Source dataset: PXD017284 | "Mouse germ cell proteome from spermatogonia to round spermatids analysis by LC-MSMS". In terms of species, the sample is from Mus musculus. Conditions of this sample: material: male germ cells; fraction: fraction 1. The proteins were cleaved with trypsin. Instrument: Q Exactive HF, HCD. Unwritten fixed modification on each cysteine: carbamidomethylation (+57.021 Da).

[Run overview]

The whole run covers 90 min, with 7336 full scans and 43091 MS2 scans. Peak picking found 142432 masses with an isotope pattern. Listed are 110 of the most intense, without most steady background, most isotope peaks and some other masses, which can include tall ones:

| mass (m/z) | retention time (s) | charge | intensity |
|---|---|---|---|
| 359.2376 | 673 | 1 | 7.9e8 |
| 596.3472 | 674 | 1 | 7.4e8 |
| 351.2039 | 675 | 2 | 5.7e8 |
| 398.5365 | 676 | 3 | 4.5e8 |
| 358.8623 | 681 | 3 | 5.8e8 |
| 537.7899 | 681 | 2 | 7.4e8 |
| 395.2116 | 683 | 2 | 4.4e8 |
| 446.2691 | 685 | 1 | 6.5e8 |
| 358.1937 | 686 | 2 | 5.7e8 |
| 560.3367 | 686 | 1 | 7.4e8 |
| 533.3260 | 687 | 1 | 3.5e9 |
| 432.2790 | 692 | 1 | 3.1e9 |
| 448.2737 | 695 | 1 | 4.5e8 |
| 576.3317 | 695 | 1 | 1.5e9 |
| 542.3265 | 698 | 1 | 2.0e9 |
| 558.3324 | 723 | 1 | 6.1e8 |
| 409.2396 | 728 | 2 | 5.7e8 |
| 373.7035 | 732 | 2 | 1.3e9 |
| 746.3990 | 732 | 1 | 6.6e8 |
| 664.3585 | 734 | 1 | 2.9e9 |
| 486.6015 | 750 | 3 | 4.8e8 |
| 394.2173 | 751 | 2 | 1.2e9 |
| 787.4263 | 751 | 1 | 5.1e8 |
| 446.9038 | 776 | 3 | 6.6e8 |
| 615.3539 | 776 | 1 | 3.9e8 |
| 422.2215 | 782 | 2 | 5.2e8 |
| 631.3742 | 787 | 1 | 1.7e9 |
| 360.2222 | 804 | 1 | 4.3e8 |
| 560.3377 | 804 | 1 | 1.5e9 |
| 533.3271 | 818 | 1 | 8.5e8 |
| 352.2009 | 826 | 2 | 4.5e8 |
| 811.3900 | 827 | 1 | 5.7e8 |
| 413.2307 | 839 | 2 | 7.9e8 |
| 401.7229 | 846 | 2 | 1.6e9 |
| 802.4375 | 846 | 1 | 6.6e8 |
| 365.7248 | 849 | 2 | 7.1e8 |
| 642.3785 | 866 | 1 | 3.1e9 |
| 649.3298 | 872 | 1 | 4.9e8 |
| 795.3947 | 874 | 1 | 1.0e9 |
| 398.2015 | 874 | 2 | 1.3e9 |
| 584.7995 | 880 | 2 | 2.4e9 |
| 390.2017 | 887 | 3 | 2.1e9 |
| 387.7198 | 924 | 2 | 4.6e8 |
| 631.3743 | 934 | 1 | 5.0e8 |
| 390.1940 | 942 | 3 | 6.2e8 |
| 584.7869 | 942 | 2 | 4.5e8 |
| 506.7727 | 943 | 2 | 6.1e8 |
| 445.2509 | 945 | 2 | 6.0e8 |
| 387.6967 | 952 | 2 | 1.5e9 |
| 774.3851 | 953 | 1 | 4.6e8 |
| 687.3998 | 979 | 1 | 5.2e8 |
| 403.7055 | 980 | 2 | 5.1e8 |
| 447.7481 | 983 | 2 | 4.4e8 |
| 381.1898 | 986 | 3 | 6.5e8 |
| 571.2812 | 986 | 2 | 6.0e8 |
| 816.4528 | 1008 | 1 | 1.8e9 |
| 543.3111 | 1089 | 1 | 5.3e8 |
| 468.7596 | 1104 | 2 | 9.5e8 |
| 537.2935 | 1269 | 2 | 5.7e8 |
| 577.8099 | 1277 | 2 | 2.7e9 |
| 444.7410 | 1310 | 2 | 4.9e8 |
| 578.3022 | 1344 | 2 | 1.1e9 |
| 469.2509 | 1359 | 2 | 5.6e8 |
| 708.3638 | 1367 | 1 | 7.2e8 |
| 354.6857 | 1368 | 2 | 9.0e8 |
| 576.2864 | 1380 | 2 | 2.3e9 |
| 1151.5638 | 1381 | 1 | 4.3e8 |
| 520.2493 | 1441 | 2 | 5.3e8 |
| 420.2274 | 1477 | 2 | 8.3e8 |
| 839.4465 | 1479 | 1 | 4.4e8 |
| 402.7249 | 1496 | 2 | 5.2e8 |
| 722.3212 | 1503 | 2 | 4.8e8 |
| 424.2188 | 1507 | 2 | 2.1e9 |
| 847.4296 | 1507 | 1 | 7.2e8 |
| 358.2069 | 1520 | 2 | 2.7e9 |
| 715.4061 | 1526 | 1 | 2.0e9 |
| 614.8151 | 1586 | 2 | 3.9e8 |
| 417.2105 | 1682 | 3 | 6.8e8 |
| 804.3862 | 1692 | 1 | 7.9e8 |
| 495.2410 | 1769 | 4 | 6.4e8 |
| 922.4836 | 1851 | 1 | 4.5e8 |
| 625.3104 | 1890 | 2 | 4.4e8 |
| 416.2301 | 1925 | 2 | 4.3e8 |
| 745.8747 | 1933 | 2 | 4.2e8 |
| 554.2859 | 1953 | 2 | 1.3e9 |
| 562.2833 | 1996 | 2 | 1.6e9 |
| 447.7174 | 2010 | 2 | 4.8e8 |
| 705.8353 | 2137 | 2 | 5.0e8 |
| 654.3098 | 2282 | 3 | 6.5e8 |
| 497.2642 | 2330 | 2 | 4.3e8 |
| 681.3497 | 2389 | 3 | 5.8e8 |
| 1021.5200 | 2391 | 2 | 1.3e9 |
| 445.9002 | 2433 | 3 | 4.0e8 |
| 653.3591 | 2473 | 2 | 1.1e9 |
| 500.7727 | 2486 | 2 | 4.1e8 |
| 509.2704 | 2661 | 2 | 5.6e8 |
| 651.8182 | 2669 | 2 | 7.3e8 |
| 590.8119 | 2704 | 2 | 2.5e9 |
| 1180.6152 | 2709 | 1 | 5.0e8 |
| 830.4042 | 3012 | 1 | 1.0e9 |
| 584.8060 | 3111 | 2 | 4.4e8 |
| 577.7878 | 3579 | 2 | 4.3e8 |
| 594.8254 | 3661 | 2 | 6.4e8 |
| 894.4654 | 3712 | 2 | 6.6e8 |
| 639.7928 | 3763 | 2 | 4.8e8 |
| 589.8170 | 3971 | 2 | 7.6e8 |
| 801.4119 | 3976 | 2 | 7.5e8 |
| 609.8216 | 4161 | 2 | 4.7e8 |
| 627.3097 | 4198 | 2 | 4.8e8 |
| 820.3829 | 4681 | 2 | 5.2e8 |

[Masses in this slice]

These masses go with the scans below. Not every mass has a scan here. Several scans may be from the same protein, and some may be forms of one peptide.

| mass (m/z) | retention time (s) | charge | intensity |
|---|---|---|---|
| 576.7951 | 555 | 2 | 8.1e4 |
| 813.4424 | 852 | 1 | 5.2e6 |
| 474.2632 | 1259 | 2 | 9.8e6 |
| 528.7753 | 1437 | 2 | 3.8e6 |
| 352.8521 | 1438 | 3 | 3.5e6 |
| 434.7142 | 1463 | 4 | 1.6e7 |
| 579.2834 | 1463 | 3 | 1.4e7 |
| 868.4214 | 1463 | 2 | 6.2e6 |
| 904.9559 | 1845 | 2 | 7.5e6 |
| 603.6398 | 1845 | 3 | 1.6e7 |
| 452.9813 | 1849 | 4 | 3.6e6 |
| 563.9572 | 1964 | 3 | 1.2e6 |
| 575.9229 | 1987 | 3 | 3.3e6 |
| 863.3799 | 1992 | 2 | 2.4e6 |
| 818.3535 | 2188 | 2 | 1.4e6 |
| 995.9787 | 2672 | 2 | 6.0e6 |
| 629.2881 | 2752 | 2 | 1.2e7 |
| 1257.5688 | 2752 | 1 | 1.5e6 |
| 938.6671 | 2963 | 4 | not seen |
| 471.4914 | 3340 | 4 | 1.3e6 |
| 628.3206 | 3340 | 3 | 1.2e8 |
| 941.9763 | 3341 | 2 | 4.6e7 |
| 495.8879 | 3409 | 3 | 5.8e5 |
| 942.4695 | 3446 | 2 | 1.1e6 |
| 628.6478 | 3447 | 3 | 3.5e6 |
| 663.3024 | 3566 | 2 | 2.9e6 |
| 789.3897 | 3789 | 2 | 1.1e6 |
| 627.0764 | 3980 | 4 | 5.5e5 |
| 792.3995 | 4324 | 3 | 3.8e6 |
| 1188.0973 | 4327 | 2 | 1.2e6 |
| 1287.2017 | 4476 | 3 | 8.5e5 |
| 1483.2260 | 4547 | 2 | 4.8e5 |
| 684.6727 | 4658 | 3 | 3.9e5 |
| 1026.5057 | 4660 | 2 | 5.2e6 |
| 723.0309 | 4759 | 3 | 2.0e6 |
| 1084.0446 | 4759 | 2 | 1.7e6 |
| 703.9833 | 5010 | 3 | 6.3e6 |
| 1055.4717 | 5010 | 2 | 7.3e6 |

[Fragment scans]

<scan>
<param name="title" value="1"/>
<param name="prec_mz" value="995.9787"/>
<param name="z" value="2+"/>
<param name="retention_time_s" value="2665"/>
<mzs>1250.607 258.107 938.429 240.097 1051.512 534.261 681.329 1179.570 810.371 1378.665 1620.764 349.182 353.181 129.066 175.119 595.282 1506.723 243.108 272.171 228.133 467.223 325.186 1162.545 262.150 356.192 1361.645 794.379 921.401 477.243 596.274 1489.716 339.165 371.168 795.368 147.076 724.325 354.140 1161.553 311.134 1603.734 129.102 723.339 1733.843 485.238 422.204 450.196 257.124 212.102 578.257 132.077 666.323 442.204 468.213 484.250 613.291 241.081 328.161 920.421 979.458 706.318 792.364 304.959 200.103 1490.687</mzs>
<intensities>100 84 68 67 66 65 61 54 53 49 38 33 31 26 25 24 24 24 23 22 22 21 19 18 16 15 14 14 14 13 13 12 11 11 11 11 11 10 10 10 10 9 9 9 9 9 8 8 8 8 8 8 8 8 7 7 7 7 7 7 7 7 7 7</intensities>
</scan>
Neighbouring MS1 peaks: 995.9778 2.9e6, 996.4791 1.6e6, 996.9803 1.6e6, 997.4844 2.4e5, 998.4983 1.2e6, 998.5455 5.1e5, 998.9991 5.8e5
Plausible peptides:
- EQINQQAQLQEFGQSSR (confidence 99%)
Protein: Ubiquitin carboxyl-terminal hydrolase 34 (Usp34, Q6ZQ93)
Fragment ions:
175.119	y1+ +R
262.150	y2+ +S
349.182	y3+ +S
477.243	y4+ +Q
534.261	y5+ +G
681.329	y6+ +F
810.371	y7+ +E
938.429	y8+ +Q
1051.512	y9+ +L
1179.570	y10+ +Q
1250.607	y11+ +A
1378.665	y12+ +Q
1506.723	y13+ +Q
1620.764	y14+ +N
1733.843	y15+ +I
258.107	b2+ +EQ
485.238	b4+ +IN
613.291	b5+ +Q
792.364	y7-H2O+
920.421	y8-H2O+
921.401	y8-NH3+
1161.553	y10-H2O+
1162.545	y10-NH3+
1361.645	y12-NH3+
1603.734	y14-NH3+
240.097	b2-H2O+
241.081	b2-NH3+
353.181	b3-H2O+
467.223	b4-H2O+
595.282	b5-H2O+
723.339	b6-H2O+
724.325	b6-NH3+
794.379	b7-H2O+
795.368	b7-NH3+
200.103	internal-QA
228.133	internal-IN
243.108	internal-NQ
257.124	internal-QQ
328.161	internal-QQA
356.192	internal-QIN
371.168	internal-NQQ
442.204	internal-NQQA
484.250	internal-QINQ

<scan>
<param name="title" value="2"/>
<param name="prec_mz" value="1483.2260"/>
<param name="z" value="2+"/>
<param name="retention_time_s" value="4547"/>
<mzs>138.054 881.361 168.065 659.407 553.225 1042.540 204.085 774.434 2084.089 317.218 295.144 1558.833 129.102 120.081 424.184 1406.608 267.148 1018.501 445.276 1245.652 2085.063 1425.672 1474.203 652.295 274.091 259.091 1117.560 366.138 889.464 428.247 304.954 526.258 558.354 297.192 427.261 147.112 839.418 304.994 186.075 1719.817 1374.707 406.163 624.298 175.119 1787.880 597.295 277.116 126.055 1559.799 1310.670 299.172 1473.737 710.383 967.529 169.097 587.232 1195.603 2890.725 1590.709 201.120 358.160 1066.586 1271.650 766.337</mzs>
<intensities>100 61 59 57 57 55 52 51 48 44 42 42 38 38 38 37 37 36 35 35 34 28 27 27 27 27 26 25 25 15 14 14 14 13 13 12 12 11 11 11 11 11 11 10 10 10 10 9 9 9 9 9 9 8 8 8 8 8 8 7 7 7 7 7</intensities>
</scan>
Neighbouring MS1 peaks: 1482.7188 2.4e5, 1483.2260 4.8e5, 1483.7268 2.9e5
Plausible peptides:
- FFEEVNDPAKNDALEKVEDDTLQGLK picked at isotope +1 (confidence 99%)
Protein: Very long-chain specific acyl-CoA dehydrogenase, mitochondrial (Acadvl, P50544)
Fragment ions:
147.112	y1+ +K
317.218	y3+ +GL
445.276	y4+ +Q
558.354	y5+ +L
659.407	y6+ +T
774.434	y7+ +D
889.464	y8+ +D
1018.501	y9+ +E
1117.560	y10+ +V
1245.652	y11+ +K
1374.707	y12+ +E
1558.833	y14+ +AL
1787.880	y16+ +ND
2084.089	y19+ +PAK
1042.540	y19++
295.144	b2+ +FF
424.184	b3+ +E
553.225	b4+ +E
652.295	b5+ +V
766.337	b6+ +N
881.361	b7+ +D
1406.608	b12+
129.102	y1-H2O+
428.247	y4-NH3+
267.148	a2+
624.298	a5+
1473.737	precursor-H2O++
1474.203	precursor-NH3++
169.097	internal-PA
259.091	internal-EE
277.116	internal-FE
297.192	internal-PAK
299.172	internal-LQG
358.160	internal-EEV
526.258	internal-PAKND
597.295	internal-PAKNDA
120.081	Imm-F

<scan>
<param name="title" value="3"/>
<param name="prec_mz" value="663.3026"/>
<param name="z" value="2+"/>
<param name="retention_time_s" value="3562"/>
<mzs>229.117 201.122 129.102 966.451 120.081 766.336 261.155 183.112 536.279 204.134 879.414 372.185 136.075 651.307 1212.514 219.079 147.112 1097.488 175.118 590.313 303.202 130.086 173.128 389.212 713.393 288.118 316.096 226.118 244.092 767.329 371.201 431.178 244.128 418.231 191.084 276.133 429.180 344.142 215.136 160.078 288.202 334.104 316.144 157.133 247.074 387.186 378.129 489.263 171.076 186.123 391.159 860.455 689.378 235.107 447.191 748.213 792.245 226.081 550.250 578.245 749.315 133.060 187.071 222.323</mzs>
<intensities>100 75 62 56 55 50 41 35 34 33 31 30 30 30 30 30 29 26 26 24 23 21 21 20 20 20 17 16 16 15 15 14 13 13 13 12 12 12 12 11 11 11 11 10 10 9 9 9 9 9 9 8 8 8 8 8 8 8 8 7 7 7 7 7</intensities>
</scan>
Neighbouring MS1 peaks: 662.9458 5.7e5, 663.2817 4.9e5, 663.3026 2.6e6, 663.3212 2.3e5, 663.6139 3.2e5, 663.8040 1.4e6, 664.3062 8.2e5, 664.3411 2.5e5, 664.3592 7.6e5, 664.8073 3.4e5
Plausible peptides:
- IDMSLDDFQNK (confidence 99%)
Protein: BCLAF1 and THRAP3 family member 3 (Bclaf3, A2AG58)
Fragment ions:
147.112	y1+ +K
261.155	y2+ +N
389.212	y3+ +Q
536.279	y4+ +F
651.307	y5+ +D
766.336	y6+ +D
879.414	y7+ +L
966.451	y8+ +S
1097.488	y9+ +M
1212.514	y10+ +D
229.117	b2+ +ID
447.191	b4+ +MS
129.102	y1-H2O+
130.086	y1-NH3+
244.128	y2-NH3+
371.201	y3-H2O+
372.185	y3-NH3+
429.180	b4-H2O+
201.122	a2+
191.084	internal-MS-CO
219.079	internal-MS
247.074	internal-DM
276.133	internal-FQ
316.096	internal-DMS-H2O
334.104	internal-DMS
344.142	internal-LDD
378.129	internal-DDF
391.159	internal-DFQ
431.178	internal-SLDD
120.081	Imm-F

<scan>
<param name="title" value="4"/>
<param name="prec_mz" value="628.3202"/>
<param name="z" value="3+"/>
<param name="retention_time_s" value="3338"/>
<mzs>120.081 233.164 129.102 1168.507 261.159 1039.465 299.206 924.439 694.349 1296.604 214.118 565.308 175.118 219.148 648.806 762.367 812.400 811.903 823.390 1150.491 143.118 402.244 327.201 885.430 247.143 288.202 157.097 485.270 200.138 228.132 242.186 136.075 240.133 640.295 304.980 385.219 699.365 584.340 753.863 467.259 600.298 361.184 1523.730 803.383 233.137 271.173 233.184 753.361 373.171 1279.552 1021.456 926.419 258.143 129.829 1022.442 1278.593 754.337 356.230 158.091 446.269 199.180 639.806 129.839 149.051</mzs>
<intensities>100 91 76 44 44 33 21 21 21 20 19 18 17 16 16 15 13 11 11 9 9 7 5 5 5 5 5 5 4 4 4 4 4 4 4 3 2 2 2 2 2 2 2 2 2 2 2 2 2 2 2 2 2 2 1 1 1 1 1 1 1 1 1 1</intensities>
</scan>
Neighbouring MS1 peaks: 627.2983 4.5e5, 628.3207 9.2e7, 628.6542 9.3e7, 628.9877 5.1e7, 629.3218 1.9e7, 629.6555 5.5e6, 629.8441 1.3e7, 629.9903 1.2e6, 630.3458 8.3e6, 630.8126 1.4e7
Plausible peptides:
- IFVGGIKEDTEEYNLR (confidence 99%)
Protein: Heterogeneous nuclear ribonucleoprotein A3 (Hnrnpa3, Q8BG05)
Fragment ions:
175.118	y1+ +R
288.202	y2+ +L
402.244	y3+ +N
565.308	y4+ +Y
694.349	y5+ +E
823.390	y6+ +E
924.439	y7+ +T
1039.465	y8+ +D
1168.507	y9+ +E
1296.604	y10+ +K
648.806	y10++
1523.730	y13+ +GGI
762.367	y13++
811.903	y14++ +V
885.430	y15++ +F
261.159	b2+ +IF
158.091	y1-NH3+
271.173	y2-NH3+
385.219	y3-NH3+
1021.456	y8-H2O+
1022.442	y8-NH3+
1150.491	y9-H2O+
1278.593	y10-H2O+
640.295	y10-NH3++
753.361	y13-H2O++
803.383	y14-NH3++
233.164	a2+
129.102	internal-VG-CO
157.097	internal-VG
200.138	internal-NL-CO
214.118	internal-VGG
219.148	internal-FV-CO
228.132	internal-NL
240.133	internal-KE-H2O
242.186	internal-IK
247.143	internal-FV
258.143	internal-KE
299.206	internal-GIK
327.201	internal-VGGI
356.230	internal-GGIK
361.184	internal-FVGG
373.171	internal-KED
120.081	Imm-F
136.075	Imm-Y
753.863	y13-H2O++ isotope
812.400	y14++ isotope

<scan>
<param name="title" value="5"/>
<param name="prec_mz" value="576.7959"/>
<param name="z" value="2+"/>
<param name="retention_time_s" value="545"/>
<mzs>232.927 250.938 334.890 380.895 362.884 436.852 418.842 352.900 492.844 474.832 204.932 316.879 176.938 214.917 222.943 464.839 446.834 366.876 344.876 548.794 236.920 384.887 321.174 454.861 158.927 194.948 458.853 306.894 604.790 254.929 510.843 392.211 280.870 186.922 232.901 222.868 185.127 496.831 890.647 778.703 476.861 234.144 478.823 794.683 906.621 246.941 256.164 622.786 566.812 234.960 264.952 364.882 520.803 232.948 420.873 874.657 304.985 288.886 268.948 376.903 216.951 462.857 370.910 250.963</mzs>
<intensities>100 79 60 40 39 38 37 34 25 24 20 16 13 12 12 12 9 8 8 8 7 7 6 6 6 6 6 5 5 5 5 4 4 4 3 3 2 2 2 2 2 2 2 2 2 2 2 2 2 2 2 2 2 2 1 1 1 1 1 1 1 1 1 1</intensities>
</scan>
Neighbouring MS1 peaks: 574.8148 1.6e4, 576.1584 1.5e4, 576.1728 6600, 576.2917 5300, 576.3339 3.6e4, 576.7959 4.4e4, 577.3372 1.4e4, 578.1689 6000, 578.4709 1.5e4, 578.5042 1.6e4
Plausible peptides: no confident match

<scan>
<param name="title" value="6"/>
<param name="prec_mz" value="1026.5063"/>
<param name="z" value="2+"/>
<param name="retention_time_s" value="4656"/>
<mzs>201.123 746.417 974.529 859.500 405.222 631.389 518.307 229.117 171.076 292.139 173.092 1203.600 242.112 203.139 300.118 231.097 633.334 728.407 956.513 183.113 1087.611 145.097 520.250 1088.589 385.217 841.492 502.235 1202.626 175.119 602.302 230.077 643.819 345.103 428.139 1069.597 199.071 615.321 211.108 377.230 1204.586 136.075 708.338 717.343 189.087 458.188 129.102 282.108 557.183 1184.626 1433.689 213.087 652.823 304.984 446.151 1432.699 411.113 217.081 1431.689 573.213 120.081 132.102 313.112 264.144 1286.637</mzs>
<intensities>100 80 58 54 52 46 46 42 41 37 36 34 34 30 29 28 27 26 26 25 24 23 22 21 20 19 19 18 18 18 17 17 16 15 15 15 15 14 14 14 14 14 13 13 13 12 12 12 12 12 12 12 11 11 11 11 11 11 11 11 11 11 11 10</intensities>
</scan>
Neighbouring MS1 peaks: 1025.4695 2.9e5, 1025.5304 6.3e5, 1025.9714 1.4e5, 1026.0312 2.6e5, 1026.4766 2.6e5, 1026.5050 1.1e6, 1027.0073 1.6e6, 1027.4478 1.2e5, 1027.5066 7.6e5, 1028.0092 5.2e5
Plausible peptides:
- EVPGHILLDIDNDTESTAL (confidence 98%)
Protein: Rho GTPase-activating protein 17 (Arhgap17, Q3UIA2)
Fragment ions:
132.102	y1+ +L
203.139	y2+ +A
229.117	b2+ +EV
520.250	b5+ +PGH
633.334	b6+ +I
746.417	b7+ +L
859.500	b8+ +L
974.529	b9+ +D
1087.611	b10+ +I
211.108	b2-H2O+
502.235	b5-H2O+
615.321	b6-H2O+
728.407	b7-H2O+
841.492	b8-H2O+
956.513	b9-H2O+
1069.597	b10-H2O+
1184.626	b11-H2O+
201.123	a2+
145.097	internal-TA-CO
171.076	internal-ST-H2O
173.092	internal-TA
189.087	internal-ST
199.071	internal-DT-H2O
213.087	internal-TE-H2O
217.081	internal-DT
230.077	internal-DN
231.097	internal-TE
292.139	internal-PGH
345.103	internal-DND
405.222	internal-PGHI
446.151	internal-DNDT
458.188	internal-DIDN
518.307	internal-PGHIL
631.389	internal-PGHILL

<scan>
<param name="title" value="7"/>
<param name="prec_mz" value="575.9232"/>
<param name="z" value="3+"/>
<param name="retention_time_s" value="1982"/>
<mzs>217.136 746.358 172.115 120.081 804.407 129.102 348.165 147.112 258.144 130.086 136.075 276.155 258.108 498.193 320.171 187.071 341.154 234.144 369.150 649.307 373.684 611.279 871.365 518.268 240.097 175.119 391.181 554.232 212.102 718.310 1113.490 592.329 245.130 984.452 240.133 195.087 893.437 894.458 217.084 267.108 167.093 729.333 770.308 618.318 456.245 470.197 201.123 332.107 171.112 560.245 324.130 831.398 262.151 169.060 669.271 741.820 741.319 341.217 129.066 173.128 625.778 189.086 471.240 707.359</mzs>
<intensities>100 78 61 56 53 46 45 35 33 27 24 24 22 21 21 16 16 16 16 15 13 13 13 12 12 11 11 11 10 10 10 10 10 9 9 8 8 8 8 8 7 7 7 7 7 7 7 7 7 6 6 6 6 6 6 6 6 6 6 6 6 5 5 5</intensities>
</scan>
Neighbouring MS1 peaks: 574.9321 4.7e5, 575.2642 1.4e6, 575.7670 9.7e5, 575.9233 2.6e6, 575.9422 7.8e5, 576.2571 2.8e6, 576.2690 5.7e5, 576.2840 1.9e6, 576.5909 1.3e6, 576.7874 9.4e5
Plausible peptides:
- MISSGHELTTDYDEK (confidence 99%)
Protein: Ubiquitin carboxyl-terminal hydrolase 34 (Usp34, Q6ZQ93)
Fragment ions:
147.112	y1+ +K
276.155	y2+ +E
391.181	y3+ +D
669.271	y5+ +DY
871.365	y7+ +TT
984.452	y8+ +L
1113.490	y9+ +E
625.778	y10++ +H
741.319	y13++ +SSG
245.130	b2+ +MI
129.102	y1-H2O+
130.086	y1-NH3+
258.144	y2-H2O+
217.136	a2+
324.130	internal-GHE
369.150	internal-SSGH
136.075	Imm-Y
741.820	y13++ isotope

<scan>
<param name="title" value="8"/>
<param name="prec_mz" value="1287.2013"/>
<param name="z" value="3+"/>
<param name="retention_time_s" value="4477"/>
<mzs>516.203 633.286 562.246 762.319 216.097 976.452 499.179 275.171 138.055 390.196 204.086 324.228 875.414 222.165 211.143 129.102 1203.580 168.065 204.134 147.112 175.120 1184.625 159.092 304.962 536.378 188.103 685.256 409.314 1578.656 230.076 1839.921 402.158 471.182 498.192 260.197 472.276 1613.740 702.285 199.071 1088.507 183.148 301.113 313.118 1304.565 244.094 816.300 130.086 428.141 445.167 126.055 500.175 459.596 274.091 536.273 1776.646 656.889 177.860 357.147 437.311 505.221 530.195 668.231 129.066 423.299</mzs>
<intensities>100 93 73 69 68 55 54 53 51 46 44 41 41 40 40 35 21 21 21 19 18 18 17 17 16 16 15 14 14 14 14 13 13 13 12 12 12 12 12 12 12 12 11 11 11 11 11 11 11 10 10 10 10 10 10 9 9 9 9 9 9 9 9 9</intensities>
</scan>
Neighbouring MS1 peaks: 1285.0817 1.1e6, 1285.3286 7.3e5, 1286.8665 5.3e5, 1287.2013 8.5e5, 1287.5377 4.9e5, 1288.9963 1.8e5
Plausible peptides:
- NTDNAWMETEAVNYHDETGETMDNLTLEAGDDAGK picked at isotope +2 (confidence 90%)
Protein: ADP-ribose pyrophosphatase, mitochondrial (Nudt9, Q8BVU5)
Fragment ions:
147.112	y1+ +K
204.134	y2+ +G
275.171	y3+ +A
390.196	y4+ +D
505.221	y5+ +D
562.246	y6+ +G
633.286	y7+ +A
762.319	y8+ +E
875.414	y9+ +L
976.452	y10+ +T
1203.580	y12+ +NL
1578.656	y29++
216.097	b2+ +NT
445.167	b4+ +DN
516.203	b5+ +A
702.285	b6+ +W
129.102	y1-H2O+
130.086	y1-NH3+
536.273	y11-H2O++
199.071	b2-NH3+
313.118	b3-H2O+
428.141	b4-NH3+
498.192	b5-H2O+
499.179	b5-NH3+
685.256	b6-NH3+
816.300	b7-NH3+
188.103	a2+
129.066	internal-AG
230.076	internal-DN
301.113	internal-DNA
402.158	internal-TDNA
530.195	internal-NYHD
159.092	Imm-W

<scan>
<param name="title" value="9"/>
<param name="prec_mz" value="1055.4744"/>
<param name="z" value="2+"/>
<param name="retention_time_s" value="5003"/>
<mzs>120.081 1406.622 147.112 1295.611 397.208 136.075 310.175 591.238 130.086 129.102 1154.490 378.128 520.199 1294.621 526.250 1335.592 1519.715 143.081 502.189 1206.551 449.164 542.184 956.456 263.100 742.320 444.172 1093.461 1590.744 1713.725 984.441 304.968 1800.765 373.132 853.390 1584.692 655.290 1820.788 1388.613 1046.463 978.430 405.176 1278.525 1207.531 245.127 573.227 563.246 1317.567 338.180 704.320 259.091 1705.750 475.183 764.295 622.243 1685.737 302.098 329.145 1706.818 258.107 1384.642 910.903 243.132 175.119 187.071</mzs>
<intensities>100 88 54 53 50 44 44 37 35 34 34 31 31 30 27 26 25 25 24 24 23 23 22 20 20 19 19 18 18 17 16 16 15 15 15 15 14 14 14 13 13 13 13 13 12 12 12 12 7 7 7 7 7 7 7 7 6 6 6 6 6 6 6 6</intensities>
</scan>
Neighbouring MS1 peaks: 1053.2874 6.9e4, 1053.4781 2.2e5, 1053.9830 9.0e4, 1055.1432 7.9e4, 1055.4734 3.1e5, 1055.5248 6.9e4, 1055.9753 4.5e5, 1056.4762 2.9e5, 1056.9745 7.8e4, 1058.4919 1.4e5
Plausible peptides:
- AAFDDAIAELDTLSEESYK with a sodium ion in place of a proton (+21.982 Da); the site is not settled (confidence 90%)
Protein: 14-3-3 protein epsilon (Ywhae, P62259)
Fragment ions:
147.112	y1+ +K
310.175	y2+ +Y
397.208	y3+ +S
526.250	y4+ +E
655.290	y5+ +E
742.320	y6+ +S
956.456	y8+ +TL
1093.461	y9+ +D(na)
1206.551	y10+ +L
1335.592	y11+ +E
1406.622	y12+ +A
1519.715	y13+ +I
1590.744	y14+ +A
1705.750	y15+ +D
853.390	y15++
1820.788	y16+ +D
910.903	y16++
984.441	y17++ +F
143.081	b2+ +AA
405.176	b4+ +FD
520.199	b5+ +D
591.238	b6+ +A
704.320	b7+ +I
1154.490	b11+
1584.692	b15+
1713.725	b16+ +E
1800.765	b17+ +S
129.102	y1-H2O+
130.086	y1-NH3+
1317.567	y11-H2O+
1388.613	y12-H2O+
502.189	b5-H2O+
573.227	b6-H2O+
563.246	a6+
1685.737	a16+
1046.463	precursor-H2O++
187.071	internal-DA
243.132	internal-EL
259.091	internal-EE
263.100	internal-FD
302.098	internal-DDA
378.128	internal-FDD
449.164	internal-AFDD
120.081	Imm-F
136.075	Imm-Y

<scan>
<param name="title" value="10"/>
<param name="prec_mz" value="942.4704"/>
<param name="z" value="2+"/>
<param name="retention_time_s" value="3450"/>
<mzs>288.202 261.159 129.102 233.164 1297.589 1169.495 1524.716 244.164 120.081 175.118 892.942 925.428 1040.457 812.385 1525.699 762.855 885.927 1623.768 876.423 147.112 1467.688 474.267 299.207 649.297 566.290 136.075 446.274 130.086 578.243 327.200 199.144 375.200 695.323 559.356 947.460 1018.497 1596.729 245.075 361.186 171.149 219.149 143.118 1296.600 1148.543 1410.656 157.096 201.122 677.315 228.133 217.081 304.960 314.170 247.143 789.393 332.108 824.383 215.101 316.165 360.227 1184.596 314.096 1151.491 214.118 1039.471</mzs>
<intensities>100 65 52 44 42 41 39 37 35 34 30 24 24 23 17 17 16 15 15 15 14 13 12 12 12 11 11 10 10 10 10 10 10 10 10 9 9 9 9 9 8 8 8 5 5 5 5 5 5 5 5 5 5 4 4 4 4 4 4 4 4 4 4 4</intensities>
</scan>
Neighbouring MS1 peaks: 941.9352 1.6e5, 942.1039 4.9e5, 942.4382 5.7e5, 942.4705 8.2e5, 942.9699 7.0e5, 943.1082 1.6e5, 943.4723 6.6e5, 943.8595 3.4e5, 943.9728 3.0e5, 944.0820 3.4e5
Against scan 4, this peptide measures about 0.99 Da heavier. Recurring here: scan 4's b2+, y1+ and y2+. Moved by the same mass: that scan's y4+ to 566.290, y5+ to 695.323, y6+ to 824.383, y7+ to 925.428, y8+ to 1040.457.
Plausible peptides:
- IFVGGIKEDTEEYN(deam)LR (confidence 99%)
Protein: Heterogeneous nuclear ribonucleoprotein A3 (Hnrnpa3, Q8BG05)
Fragment ions:
175.118	y1+ +R
288.202	y2+ +L
566.290	y4+ +YN(deam)
695.323	y5+ +E
824.383	y6+ +E
925.428	y7+ +T
1040.457	y8+ +D
1169.495	y9+ +E
1297.589	y10+ +K
649.297	y10++
1410.656	y11+ +I
1467.688	y12+ +G
1524.716	y13+ +G
762.855	y13++
1623.768	y14+ +V
812.385	y14++
885.927	y15++ +F
261.159	b2+ +IF
360.227	b3+ +V
474.267	b5+ +GG
1596.729	b14+
677.315	y5-H2O+
1151.491	y9-H2O+
233.164	a2+
446.274	a5+
129.102	internal-VG-CO
157.096	internal-VG
214.118	internal-VGG
217.081	internal-DT
219.149	internal-FV-CO
228.133	internal-GGI
245.075	internal-ED
247.143	internal-FV
299.207	internal-GIK
327.200	internal-VGGI
361.186	internal-FVGG
120.081	Imm-F
136.075	Imm-Y

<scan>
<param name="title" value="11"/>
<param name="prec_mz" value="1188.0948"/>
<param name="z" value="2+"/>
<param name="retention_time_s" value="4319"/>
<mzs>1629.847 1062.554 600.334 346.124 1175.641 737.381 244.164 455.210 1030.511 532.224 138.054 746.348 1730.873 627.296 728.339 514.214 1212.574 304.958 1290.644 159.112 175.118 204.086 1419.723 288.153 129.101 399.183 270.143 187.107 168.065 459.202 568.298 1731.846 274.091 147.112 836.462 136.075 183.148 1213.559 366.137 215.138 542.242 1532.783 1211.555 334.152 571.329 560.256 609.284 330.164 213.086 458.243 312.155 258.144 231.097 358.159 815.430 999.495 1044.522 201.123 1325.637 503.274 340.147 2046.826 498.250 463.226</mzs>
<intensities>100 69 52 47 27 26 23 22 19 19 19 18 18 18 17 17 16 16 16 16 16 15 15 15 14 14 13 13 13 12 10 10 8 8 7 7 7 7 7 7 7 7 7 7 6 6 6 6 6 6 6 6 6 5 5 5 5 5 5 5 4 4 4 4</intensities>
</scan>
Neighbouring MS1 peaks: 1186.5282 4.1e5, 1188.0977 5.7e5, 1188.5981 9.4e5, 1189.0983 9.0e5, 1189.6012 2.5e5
Plausible peptides:
- SVTEDLTPIEDIPEVHPDLQK (confidence 99%)
Protein: ATP-dependent RNA helicase DDX51 (Ddx51, Q6P9R1)
Fragment ions:
147.112	y1+ +K
503.274	y4+ +DLQ
600.334	y5+ +P
737.381	y6+ +H
836.462	y7+ +V
1062.554	y9+ +PE
1175.641	y10+ +I
1290.644	y11+ +D
1419.723	y12+ +E
1532.783	y13+ +I
1629.847	y14+ +P
815.430	y14++
1730.873	y15+ +T
1044.522	y18++ +EDL
187.107	b2+ +SV
288.153	b3+ +T
532.224	b5+ +ED
746.348	b7+ +LT
129.101	y1-H2O+
258.144	y2-NH3+
270.143	b3-H2O+
399.183	b4-H2O+
514.214	b5-H2O+
627.296	b6-H2O+
728.339	b7-H2O+
159.112	a2+
201.123	internal-VT
213.086	internal-PD
215.138	internal-LT
231.097	internal-TE
312.155	internal-VTE-H2O
330.164	internal-VTE
340.147	internal-EDL-H2O
346.124	internal-TED
358.159	internal-EDL
455.210	internal-PIED
463.226	internal-PEVH
568.298	internal-PIEDI

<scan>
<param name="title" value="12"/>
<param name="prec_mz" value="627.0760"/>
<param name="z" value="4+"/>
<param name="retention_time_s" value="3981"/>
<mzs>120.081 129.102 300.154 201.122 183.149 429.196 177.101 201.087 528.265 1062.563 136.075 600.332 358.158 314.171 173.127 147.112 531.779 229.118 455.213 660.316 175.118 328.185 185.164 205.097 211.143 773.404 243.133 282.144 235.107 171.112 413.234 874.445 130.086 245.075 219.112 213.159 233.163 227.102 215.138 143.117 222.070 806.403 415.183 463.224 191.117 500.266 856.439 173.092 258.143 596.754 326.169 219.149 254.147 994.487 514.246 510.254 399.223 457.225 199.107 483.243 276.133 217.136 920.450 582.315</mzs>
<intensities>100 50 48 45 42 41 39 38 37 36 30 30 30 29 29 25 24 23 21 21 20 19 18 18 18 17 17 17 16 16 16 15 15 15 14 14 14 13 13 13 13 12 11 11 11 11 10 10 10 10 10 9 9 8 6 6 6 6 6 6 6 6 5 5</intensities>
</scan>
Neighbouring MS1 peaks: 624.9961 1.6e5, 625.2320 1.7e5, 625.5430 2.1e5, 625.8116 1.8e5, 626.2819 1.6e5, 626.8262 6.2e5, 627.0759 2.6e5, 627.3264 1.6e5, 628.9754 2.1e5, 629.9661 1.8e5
Plausible peptides:
- KSVTEDLTPIEDIPEVHPDLQK picked at isotope +2 (confidence 90%)
Protein: ATP-dependent RNA helicase DDX51 (Ddx51, Q6P9R1)
Fragment ions:
147.112	y1+ +K
600.332	y5+
1062.563	y9+
531.779	y9++
660.316	b6+
773.404	b7+ +L
874.445	b8+ +T
129.102	y1-H2O+
130.086	y1-NH3+
258.143	y2-NH3+
582.315	y5-H2O+
199.107	b2-NH3+
399.223	b4-NH3+
528.265	b5-NH3+
856.439	b8-H2O+
326.169	internal-DIP
358.158	internal-EDL
455.213	internal-PIED
463.224	internal-PEVH

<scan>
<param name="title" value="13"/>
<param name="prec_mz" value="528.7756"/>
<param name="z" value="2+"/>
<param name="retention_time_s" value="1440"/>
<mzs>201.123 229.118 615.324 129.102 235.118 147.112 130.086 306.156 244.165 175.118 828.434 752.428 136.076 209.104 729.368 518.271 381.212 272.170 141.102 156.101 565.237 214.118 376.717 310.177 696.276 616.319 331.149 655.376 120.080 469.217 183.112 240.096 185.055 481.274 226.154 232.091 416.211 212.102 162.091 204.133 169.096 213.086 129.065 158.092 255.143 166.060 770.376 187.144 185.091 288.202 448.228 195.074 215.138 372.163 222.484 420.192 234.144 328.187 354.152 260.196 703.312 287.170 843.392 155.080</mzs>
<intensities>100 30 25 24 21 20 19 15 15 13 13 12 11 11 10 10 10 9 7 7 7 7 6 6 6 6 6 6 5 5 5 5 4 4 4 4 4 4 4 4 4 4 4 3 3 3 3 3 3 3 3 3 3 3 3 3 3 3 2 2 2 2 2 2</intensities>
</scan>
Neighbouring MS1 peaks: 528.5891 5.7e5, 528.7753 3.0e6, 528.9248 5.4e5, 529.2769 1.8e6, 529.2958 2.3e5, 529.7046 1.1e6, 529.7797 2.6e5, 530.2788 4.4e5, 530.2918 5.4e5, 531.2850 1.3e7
Plausible peptides:
- DIVNPHAYK (confidence 99%)
Protein: Ubiquitin carboxyl-terminal hydrolase 34 (Usp34, Q6ZQ93)
Fragment ions:
147.112	y1+ +K
310.177	y2+ +Y
381.212	y3+ +A
518.271	y4+ +H
615.324	y5+ +P
729.368	y6+ +N
828.434	y7+ +V
229.118	b2+ +DI
328.187	b3+ +V
129.102	y1-H2O+
130.086	y1-NH3+
201.123	a2+
209.104	internal-HA
212.102	internal-NP
214.118	internal-VN
235.118	internal-PH
306.156	internal-PHA
372.163	internal-HAY
448.228	internal-VNPH
469.217	internal-PHAY
136.076	Imm-Y

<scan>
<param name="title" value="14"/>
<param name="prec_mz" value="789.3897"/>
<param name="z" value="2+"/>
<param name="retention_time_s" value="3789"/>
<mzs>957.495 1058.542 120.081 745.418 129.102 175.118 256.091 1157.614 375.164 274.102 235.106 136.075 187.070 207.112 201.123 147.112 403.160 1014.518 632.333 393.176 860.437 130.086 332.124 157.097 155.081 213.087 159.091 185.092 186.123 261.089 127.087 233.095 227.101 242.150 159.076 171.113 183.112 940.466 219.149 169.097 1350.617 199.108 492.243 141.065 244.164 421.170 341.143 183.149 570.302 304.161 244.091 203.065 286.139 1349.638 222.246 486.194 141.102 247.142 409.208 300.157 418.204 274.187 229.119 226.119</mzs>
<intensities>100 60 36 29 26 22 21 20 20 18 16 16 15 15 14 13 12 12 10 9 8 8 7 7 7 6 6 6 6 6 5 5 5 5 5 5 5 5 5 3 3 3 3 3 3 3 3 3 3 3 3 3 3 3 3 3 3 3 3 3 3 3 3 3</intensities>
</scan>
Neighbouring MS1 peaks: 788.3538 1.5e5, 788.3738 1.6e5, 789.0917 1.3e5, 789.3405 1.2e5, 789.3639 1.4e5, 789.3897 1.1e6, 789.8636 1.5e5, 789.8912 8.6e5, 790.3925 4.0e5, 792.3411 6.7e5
Plausible peptides:
- ADSFVTPDITLNER (confidence 99%)
Protein: BCLAF1 and THRAP3 family member 3 (Bclaf3, A2AG58)
Fragment ions:
175.118	y1+ +R
304.161	y2+ +E
418.204	y3+ +N
632.333	y5+ +TL
745.418	y6+ +I
860.437	y7+ +D
957.495	y8+ +P
1058.542	y9+ +T
1157.614	y10+ +V
187.070	b2+ +AD
274.102	b3+ +S
421.170	b4+ +F
940.466	y8-NH3+
570.302	y10-H2O++
256.091	b3-H2O+
403.160	b4-H2O+
159.076	a2+
393.176	a4+
171.113	internal-TP-CO
183.112	internal-VT-H2O
185.092	internal-PD-CO
199.108	internal-TP
201.123	internal-VT
203.065	internal-DS
207.112	internal-SF-CO
213.087	internal-PD
219.149	internal-FV-CO
229.119	internal-DI
235.106	internal-SF
244.091	internal-NE
247.142	internal-FV
120.081	Imm-F

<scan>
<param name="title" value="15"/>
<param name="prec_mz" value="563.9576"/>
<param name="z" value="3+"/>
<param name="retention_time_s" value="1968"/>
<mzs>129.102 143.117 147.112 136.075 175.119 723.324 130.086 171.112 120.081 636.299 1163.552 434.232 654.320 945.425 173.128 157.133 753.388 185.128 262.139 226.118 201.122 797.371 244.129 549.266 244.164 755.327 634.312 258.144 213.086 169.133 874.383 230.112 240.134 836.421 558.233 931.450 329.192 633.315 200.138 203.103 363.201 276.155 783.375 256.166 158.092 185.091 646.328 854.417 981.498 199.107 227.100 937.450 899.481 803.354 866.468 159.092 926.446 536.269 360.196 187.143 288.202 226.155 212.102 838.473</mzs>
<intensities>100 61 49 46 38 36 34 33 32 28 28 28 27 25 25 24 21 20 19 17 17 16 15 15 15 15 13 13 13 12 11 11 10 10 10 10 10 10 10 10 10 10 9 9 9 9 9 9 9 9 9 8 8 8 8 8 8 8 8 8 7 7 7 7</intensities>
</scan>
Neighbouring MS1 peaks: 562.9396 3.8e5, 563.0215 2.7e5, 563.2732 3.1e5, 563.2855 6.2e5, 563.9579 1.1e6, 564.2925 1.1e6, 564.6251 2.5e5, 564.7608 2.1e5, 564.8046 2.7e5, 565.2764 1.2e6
Plausible peptides:
- AVLDKPETLSSDASTR (confidence 99%)
Protein: Very long-chain specific acyl-CoA dehydrogenase, mitochondrial (Acadvl, P50544)
Fragment ions:
175.119	y1+ +R
363.201	y3+ +ST
434.232	y4+ +A
549.266	y5+ +D
636.299	y6+ +S
723.324	y7+ +S
836.421	y8+ +L
937.450	y9+ +T
1163.552	y11+ +PE
646.328	y12++ +K
171.112	b2+ +AV
158.092	y1-NH3+
143.117	a2+

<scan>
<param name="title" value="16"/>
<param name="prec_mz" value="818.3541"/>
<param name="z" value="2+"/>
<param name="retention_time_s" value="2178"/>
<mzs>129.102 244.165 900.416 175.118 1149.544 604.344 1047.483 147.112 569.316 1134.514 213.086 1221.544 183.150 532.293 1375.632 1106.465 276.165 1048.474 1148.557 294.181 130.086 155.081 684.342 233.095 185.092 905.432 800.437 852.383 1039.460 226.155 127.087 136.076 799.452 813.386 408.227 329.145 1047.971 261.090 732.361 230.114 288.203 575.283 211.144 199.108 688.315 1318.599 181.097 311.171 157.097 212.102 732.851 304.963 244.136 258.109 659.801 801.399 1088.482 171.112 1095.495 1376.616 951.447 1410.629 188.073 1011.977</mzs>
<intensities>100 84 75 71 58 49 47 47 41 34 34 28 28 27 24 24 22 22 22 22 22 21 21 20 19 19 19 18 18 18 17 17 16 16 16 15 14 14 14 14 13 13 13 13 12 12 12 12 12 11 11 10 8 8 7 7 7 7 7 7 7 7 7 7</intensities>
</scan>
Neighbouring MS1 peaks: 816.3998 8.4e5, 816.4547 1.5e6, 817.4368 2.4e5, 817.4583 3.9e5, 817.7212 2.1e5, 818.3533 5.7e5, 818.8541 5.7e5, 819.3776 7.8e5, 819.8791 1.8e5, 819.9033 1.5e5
Plausible peptides:
- MEGPSSFSEDGSHIR (confidence 99%)
Protein: Ubiquitin carboxyl-terminal hydrolase 34 (Usp34, Q6ZQ93)
Fragment ions:
175.118	y1+ +R
288.203	y2+ +I
569.316	y5+ +GSH
684.342	y6+ +D
813.386	y7+ +E
900.416	y8+ +S
1047.483	y9+ +F
1134.514	y10+ +S
1221.544	y11+ +S
1318.599	y12+ +P
659.801	y12++
1375.632	y13+ +G
688.315	y13++
261.090	b2+ +ME
233.095	a2+
329.145	internal-GPSS

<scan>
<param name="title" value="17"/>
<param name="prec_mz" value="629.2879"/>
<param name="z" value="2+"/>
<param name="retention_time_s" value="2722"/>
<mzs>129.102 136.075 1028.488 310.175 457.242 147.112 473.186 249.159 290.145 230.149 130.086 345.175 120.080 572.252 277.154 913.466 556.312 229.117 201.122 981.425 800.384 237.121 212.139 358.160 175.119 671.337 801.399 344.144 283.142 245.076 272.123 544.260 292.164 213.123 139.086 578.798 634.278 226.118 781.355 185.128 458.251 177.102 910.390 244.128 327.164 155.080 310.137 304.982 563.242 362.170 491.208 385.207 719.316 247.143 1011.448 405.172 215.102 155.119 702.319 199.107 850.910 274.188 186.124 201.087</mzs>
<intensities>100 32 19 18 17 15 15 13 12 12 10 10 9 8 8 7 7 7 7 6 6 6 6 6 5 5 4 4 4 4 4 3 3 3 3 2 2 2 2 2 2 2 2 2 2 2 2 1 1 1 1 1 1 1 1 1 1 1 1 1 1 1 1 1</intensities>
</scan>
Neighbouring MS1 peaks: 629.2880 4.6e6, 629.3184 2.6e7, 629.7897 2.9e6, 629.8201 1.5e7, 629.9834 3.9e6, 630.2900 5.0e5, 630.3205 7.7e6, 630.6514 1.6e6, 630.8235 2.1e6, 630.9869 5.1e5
Plausible peptides:
- YLAEFATGN(deam)DR (confidence 95%)
Protein: 14-3-3 protein epsilon (Ywhae, P62259)
Fragment ions:
175.119	y1+ +R
290.145	y2+ +D
405.172	y3+ +N(deam)
563.242	y5+ +TG
634.278	y6+ +A
910.390	y8+ +EF
981.425	y9+ +A
277.154	b2+ +YL
249.159	a2+
120.080	Imm-F
136.075	Imm-Y

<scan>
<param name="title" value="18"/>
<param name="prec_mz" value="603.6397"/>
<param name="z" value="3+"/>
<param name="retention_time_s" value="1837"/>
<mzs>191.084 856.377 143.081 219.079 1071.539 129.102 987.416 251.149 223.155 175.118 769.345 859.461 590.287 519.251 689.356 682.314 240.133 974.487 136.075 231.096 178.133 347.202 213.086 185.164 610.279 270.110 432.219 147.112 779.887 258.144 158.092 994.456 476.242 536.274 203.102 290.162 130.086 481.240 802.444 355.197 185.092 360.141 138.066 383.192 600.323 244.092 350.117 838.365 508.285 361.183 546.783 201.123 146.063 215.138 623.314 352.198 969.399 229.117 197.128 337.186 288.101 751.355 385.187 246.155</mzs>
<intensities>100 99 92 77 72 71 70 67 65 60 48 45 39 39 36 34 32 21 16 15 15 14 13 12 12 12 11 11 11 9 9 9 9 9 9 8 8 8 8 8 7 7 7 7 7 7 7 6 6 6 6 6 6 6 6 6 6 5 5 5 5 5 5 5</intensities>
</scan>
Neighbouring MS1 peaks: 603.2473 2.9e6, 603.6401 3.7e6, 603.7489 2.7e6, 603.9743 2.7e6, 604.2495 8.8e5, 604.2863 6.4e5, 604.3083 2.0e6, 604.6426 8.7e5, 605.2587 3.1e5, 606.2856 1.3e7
Plausible peptides:
- HLTEEKPDGLVNEATR (confidence 99%)
Protein: Zinc-regulated GTPase metalloprotein activator 1 (Zng1, Q8VEH6)
Fragment ions:
175.118	y1+ +R
347.202	y3+ +AT
476.242	y4+ +E
590.287	y5+ +N
689.356	y6+ +V
802.444	y7+ +L
859.461	y8+ +G
974.487	y9+ +D
1071.539	y10+ +P
536.274	y10++
600.323	y11++ +K
779.887	y14++ +TEE
251.149	b2+ +HL
352.198	b3+ +T
481.240	b4+ +E
610.279	b5+ +E
158.092	y1-NH3+
223.155	a2+
270.110	internal-PDG
337.186	internal-EKP-H2O
355.197	internal-EKP
360.141	internal-TEE
383.192	internal-PDGL
Apparently also in the isolation window: SMMSSYSAADR, charge 2, m/z 603.25; its peaks: b2+ 219.079, b3+ 350.117, y3+ 361.183, y4+ 432.219, y5+ 519.251, y6+ 682.314, y7+ 769.345, y8+ 856.377, y9+ 987.416

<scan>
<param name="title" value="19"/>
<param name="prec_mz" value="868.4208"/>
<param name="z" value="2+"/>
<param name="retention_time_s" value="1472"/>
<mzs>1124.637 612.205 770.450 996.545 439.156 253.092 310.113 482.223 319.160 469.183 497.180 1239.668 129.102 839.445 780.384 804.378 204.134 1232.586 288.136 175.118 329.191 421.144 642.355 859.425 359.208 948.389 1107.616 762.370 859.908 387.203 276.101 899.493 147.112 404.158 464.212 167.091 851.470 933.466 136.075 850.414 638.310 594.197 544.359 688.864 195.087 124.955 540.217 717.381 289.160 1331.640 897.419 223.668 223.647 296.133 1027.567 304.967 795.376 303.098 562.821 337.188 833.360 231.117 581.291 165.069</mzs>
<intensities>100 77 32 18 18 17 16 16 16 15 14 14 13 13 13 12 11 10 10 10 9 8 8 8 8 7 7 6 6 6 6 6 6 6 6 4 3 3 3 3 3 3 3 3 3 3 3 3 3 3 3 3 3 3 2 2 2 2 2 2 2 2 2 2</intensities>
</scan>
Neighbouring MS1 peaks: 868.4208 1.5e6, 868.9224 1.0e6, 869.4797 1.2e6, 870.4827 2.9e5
Plausible peptides:
- (ac)-MEGHDPKEPEQLRK (confidence 99%)
Protein: a variant or close relative of Heterogeneous nuclear ribonucleoprotein A3 (Hnrnpa3, Q8BG05)
Fragment ions:
147.112	y1+ +K
544.359	y4+ +QLR
770.450	y6+ +PE
899.493	y7+ +E
1124.637	y9+ +PK
562.821	y9++
1239.668	y10+ +D
688.864	y11++ +H
717.381	y12++ +G
303.098	b2+ +(ac)-ME
497.180	b4+ +GH
612.205	b5+ +D
795.376	b13++
129.102	y1-H2O+
1107.616	y9-NH3+
594.197	b5-H2O+
948.389	b8-H2O+
469.183	a4+
859.425	precursor-H2O++
859.908	precursor-NH3++
167.091	internal-GH-CO
195.087	internal-GH
253.092	internal-HD
310.113	internal-GHD
439.156	internal-EGHD
581.291	internal-PKEPE

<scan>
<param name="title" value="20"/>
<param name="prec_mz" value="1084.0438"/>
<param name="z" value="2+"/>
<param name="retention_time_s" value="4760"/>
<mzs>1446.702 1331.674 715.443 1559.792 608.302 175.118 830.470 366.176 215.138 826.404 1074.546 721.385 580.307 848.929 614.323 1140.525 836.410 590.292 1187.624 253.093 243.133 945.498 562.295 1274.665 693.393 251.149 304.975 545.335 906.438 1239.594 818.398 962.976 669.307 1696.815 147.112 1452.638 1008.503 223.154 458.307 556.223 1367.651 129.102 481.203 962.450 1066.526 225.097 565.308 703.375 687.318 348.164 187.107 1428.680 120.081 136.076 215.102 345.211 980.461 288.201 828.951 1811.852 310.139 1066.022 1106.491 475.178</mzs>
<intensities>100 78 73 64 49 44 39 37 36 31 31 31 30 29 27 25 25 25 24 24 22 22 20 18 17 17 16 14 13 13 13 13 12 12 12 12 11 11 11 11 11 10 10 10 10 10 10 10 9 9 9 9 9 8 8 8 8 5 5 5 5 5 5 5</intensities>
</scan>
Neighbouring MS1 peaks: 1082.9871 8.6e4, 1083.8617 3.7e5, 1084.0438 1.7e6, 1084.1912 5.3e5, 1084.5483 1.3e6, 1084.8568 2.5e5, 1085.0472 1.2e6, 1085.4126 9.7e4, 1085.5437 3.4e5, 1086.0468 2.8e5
Plausible peptides:
- EILDHLDGSIEDDGLSGLLR (confidence 99%)
Protein: Ubiquitin carboxyl-terminal hydrolase 34 (Usp34, Q6ZQ93)
Fragment ions:
175.118	y1+ +R
288.201	y2+ +L
458.307	y4+ +GL
545.335	y5+ +S
715.443	y7+ +GL
830.470	y8+ +D
945.498	y9+ +D
1074.546	y10+ +E
1187.624	y11+ +I
1274.665	y12+ +S
1331.674	y13+ +G
1446.702	y14+ +D
1559.792	y15+ +L
848.929	y16++ +H
1811.852	y17+ +D
906.438	y17++
962.976	y18++ +L
243.133	b2+ +EI
608.302	b5+ +LDH
721.385	b6+ +L
836.410	b7+ +D
980.461	b9+ +GS
669.307	b12++ +IED
1452.638	b13+ +D
1428.680	y14-H2O+
590.292	b5-H2O+
703.375	b6-H2O+
818.398	b7-H2O+
962.450	b9-H2O+
215.138	a2+
580.307	a5+
693.393	a6+
223.154	internal-HL-CO
225.097	internal-DH-CO
251.149	internal-HL
253.093	internal-DH
366.176	internal-LDH
481.203	internal-DHLD

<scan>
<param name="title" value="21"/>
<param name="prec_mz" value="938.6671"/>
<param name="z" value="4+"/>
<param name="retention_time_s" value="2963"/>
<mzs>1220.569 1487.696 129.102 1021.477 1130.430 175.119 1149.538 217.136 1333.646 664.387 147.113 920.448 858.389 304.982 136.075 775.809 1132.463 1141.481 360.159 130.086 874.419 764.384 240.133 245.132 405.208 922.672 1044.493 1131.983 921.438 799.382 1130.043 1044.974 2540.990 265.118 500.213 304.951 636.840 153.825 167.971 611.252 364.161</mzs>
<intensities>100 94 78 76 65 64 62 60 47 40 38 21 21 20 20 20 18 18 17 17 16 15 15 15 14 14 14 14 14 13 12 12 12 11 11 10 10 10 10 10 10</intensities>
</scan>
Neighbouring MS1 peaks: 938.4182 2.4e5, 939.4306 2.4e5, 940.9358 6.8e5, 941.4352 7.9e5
Plausible peptides:
- MLDACAHSEDPEHGISGEVSSAHLAQGSQEACITR picked at isotope +1 (confidence 90%)
Protein: Ubiquitin carboxyl-terminal hydrolase 34 (Usp34, Q6ZQ93)
Fragment ions:
175.119	y1+ +R
1021.477	y9+
1149.538	y10+ +Q
1220.569	y11+ +A
1333.646	y12+ +L
1044.493	y20++
874.419	y25+++
245.132	b2+ +ML
360.159	b3+ +D
1130.430	b10+
775.809	b14++
1131.983	b22-H2O++
217.136	a2+
364.161	internal-PEH

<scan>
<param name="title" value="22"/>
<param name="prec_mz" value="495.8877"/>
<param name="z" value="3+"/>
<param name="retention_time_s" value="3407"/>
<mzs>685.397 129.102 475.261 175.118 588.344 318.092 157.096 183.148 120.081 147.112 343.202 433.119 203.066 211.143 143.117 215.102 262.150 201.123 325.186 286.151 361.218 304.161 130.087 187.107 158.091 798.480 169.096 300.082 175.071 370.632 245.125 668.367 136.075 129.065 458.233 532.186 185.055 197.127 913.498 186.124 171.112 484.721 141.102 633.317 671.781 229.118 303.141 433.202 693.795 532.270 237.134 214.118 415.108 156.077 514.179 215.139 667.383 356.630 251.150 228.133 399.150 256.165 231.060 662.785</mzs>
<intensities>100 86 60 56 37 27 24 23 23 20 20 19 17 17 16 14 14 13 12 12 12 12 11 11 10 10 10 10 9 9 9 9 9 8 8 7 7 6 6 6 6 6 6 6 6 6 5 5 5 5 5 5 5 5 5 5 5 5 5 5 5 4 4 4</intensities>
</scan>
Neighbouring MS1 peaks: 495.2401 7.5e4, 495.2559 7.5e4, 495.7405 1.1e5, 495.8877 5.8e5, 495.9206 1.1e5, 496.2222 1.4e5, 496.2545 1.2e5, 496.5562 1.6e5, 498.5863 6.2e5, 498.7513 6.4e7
Plausible peptides:
- VAGMDVELTVEER and a calcium ion in place of two protons (+37.947 Da), position not fixed by the fragments (confidence 90%)
Protein: 14-3-3 protein epsilon (Ywhae, P62259)
Fragment ions:
175.118	y1+ +R
304.161	y2+ +E
433.202	y3+ +E
532.270	y4+ +V
633.317	y5+ +T
693.795	y12++
171.112	b2+ +VA
228.133	b3+ +G
158.091	y1-NH3+
286.151	y2-H2O+
143.117	a2+

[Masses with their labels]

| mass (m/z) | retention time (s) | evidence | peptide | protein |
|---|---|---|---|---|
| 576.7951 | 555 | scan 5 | unknown | - |
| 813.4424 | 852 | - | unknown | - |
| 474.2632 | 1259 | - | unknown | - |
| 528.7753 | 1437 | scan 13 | DIVNPHAYK | Usp34 |
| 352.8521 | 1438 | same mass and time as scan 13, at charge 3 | DIVNPHAYK | Usp34 |
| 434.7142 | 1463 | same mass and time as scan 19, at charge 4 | (ac)-MEGHDPKEPEQLRK | a variant or close relative of Hnrnpa3 |
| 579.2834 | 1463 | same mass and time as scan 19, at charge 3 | (ac)-MEGHDPKEPEQLRK | a variant or close relative of Hnrnpa3 |
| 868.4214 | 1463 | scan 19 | (ac)-MEGHDPKEPEQLRK | a variant or close relative of Hnrnpa3 |
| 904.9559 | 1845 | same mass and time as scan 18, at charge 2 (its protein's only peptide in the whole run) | HLTEEKPDGLVNEATR | Zng1 (rests on one peptide) |
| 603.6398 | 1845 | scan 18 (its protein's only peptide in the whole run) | HLTEEKPDGLVNEATR | Zng1 (rests on one peptide) |
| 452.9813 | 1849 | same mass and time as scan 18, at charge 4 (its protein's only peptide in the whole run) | HLTEEKPDGLVNEATR | Zng1 (rests on one peptide) |
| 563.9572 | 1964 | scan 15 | AVLDKPETLSSDASTR | Acadvl |
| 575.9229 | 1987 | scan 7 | MISSGHELTTDYDEK | Usp34 |
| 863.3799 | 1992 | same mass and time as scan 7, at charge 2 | MISSGHELTTDYDEK | Usp34 |
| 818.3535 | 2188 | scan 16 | MEGPSSFSEDGSHIR | Usp34 |
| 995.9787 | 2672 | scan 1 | EQINQQAQLQEFGQSSR | Usp34 |
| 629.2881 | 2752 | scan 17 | YLAEFATGN(deam)DR | Ywhae |
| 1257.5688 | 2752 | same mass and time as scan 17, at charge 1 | YLAEFATGN(deam)DR | Ywhae |
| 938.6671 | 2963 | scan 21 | MLDACAHSEDPEHGISGEVSSAHLAQGSQEACITR picked at isotope +1 | Usp34 |
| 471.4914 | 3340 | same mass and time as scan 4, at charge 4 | IFVGGIKEDTEEYNLR | Hnrnpa3 |
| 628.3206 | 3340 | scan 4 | IFVGGIKEDTEEYNLR | Hnrnpa3 |
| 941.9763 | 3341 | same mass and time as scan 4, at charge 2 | IFVGGIKEDTEEYNLR | Hnrnpa3 |
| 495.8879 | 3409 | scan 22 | VAGMDVELTVEER, carrying a calcium ion in place of two protons (+37.947 Da) at an undetermined site | Ywhae |
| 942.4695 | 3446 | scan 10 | IFVGGIKEDTEEYN(deam)LR | Hnrnpa3 |
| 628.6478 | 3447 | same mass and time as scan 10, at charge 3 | IFVGGIKEDTEEYN(deam)LR | Hnrnpa3 |
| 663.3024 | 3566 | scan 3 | IDMSLDDFQNK | Bclaf3 |
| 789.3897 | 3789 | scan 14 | ADSFVTPDITLNER | Bclaf3 |
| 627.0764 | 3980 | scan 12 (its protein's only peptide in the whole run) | KSVTEDLTPIEDIPEVHPDLQK picked at isotope +2 | Ddx51 (rests on one peptide) |
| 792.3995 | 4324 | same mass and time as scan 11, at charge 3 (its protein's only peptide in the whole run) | SVTEDLTPIEDIPEVHPDLQK | Ddx51 (rests on one peptide) |
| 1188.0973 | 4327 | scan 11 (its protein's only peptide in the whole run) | SVTEDLTPIEDIPEVHPDLQK | Ddx51 (rests on one peptide) |
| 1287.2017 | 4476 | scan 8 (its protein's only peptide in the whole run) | NTDNAWMETEAVNYHDETGETMDNLTLEAGDDAGK picked at isotope +2 | Nudt9 (rests on one peptide) |
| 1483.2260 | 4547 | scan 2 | FFEEVNDPAKNDALEKVEDDTLQGLK picked at isotope +1 | Acadvl |
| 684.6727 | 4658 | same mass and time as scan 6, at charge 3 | EVPGHILLDIDNDTESTAL | Arhgap17 |
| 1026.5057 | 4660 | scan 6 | EVPGHILLDIDNDTESTAL | Arhgap17 |
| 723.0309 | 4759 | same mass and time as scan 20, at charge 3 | EILDHLDGSIEDDGLSGLLR | Usp34 |
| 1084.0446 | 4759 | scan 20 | EILDHLDGSIEDDGLSGLLR | Usp34 |
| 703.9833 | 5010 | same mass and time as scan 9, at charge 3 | AAFDDAIAELDTLSEESYK and a sodium ion in place of a proton (+21.982 Da), position not fixed by the fragments | Ywhae |
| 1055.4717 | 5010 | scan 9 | AAFDDAIAELDTLSEESYK and a sodium ion in place of a proton (+21.982 Da), position not fixed by the fragments | Ywhae |

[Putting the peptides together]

- Scans 1, 7, 13, 16, 20 and 21: 6 peptides of Ubiquitin carboxyl-terminal hydrolase 34 (Usp34, Q6ZQ93). These scans cover residues 717-751, 1288-1304, 1318-1332, 1810-1829, 2208-2216 and 3454-3468 of its 3582 residues.
- Scans 2 and 15: 2 peptides of Very long-chain specific acyl-CoA dehydrogenase, mitochondrial (Acadvl, P50544). These scans cover residues 48-63 and 113-138 of its 656 residues.
- Scans 3 and 14: 2 peptides of BCLAF1 and THRAP3 family member 3 (Bclaf3, A2AG58). These scans cover residues 498-511 and 538-548 of its 752 residues.
- Scans 4, 10 and 19: 2 peptides of Heterogeneous nuclear ribonucleoprotein A3 (Hnrnpa3, Q8BG05) or of its close relatives.
- Scans 9, 17 and 22: 3 peptides of 14-3-3 protein epsilon (Ywhae, P62259). These scans cover residues 30-42, 131-141 and 197-215 of its 255 residues.
- Scans 11 and 12: 2 peptides of ATP-dependent RNA helicase DDX51 (Ddx51, Q6P9R1). These scans cover residues 162-183 of its 639 residues.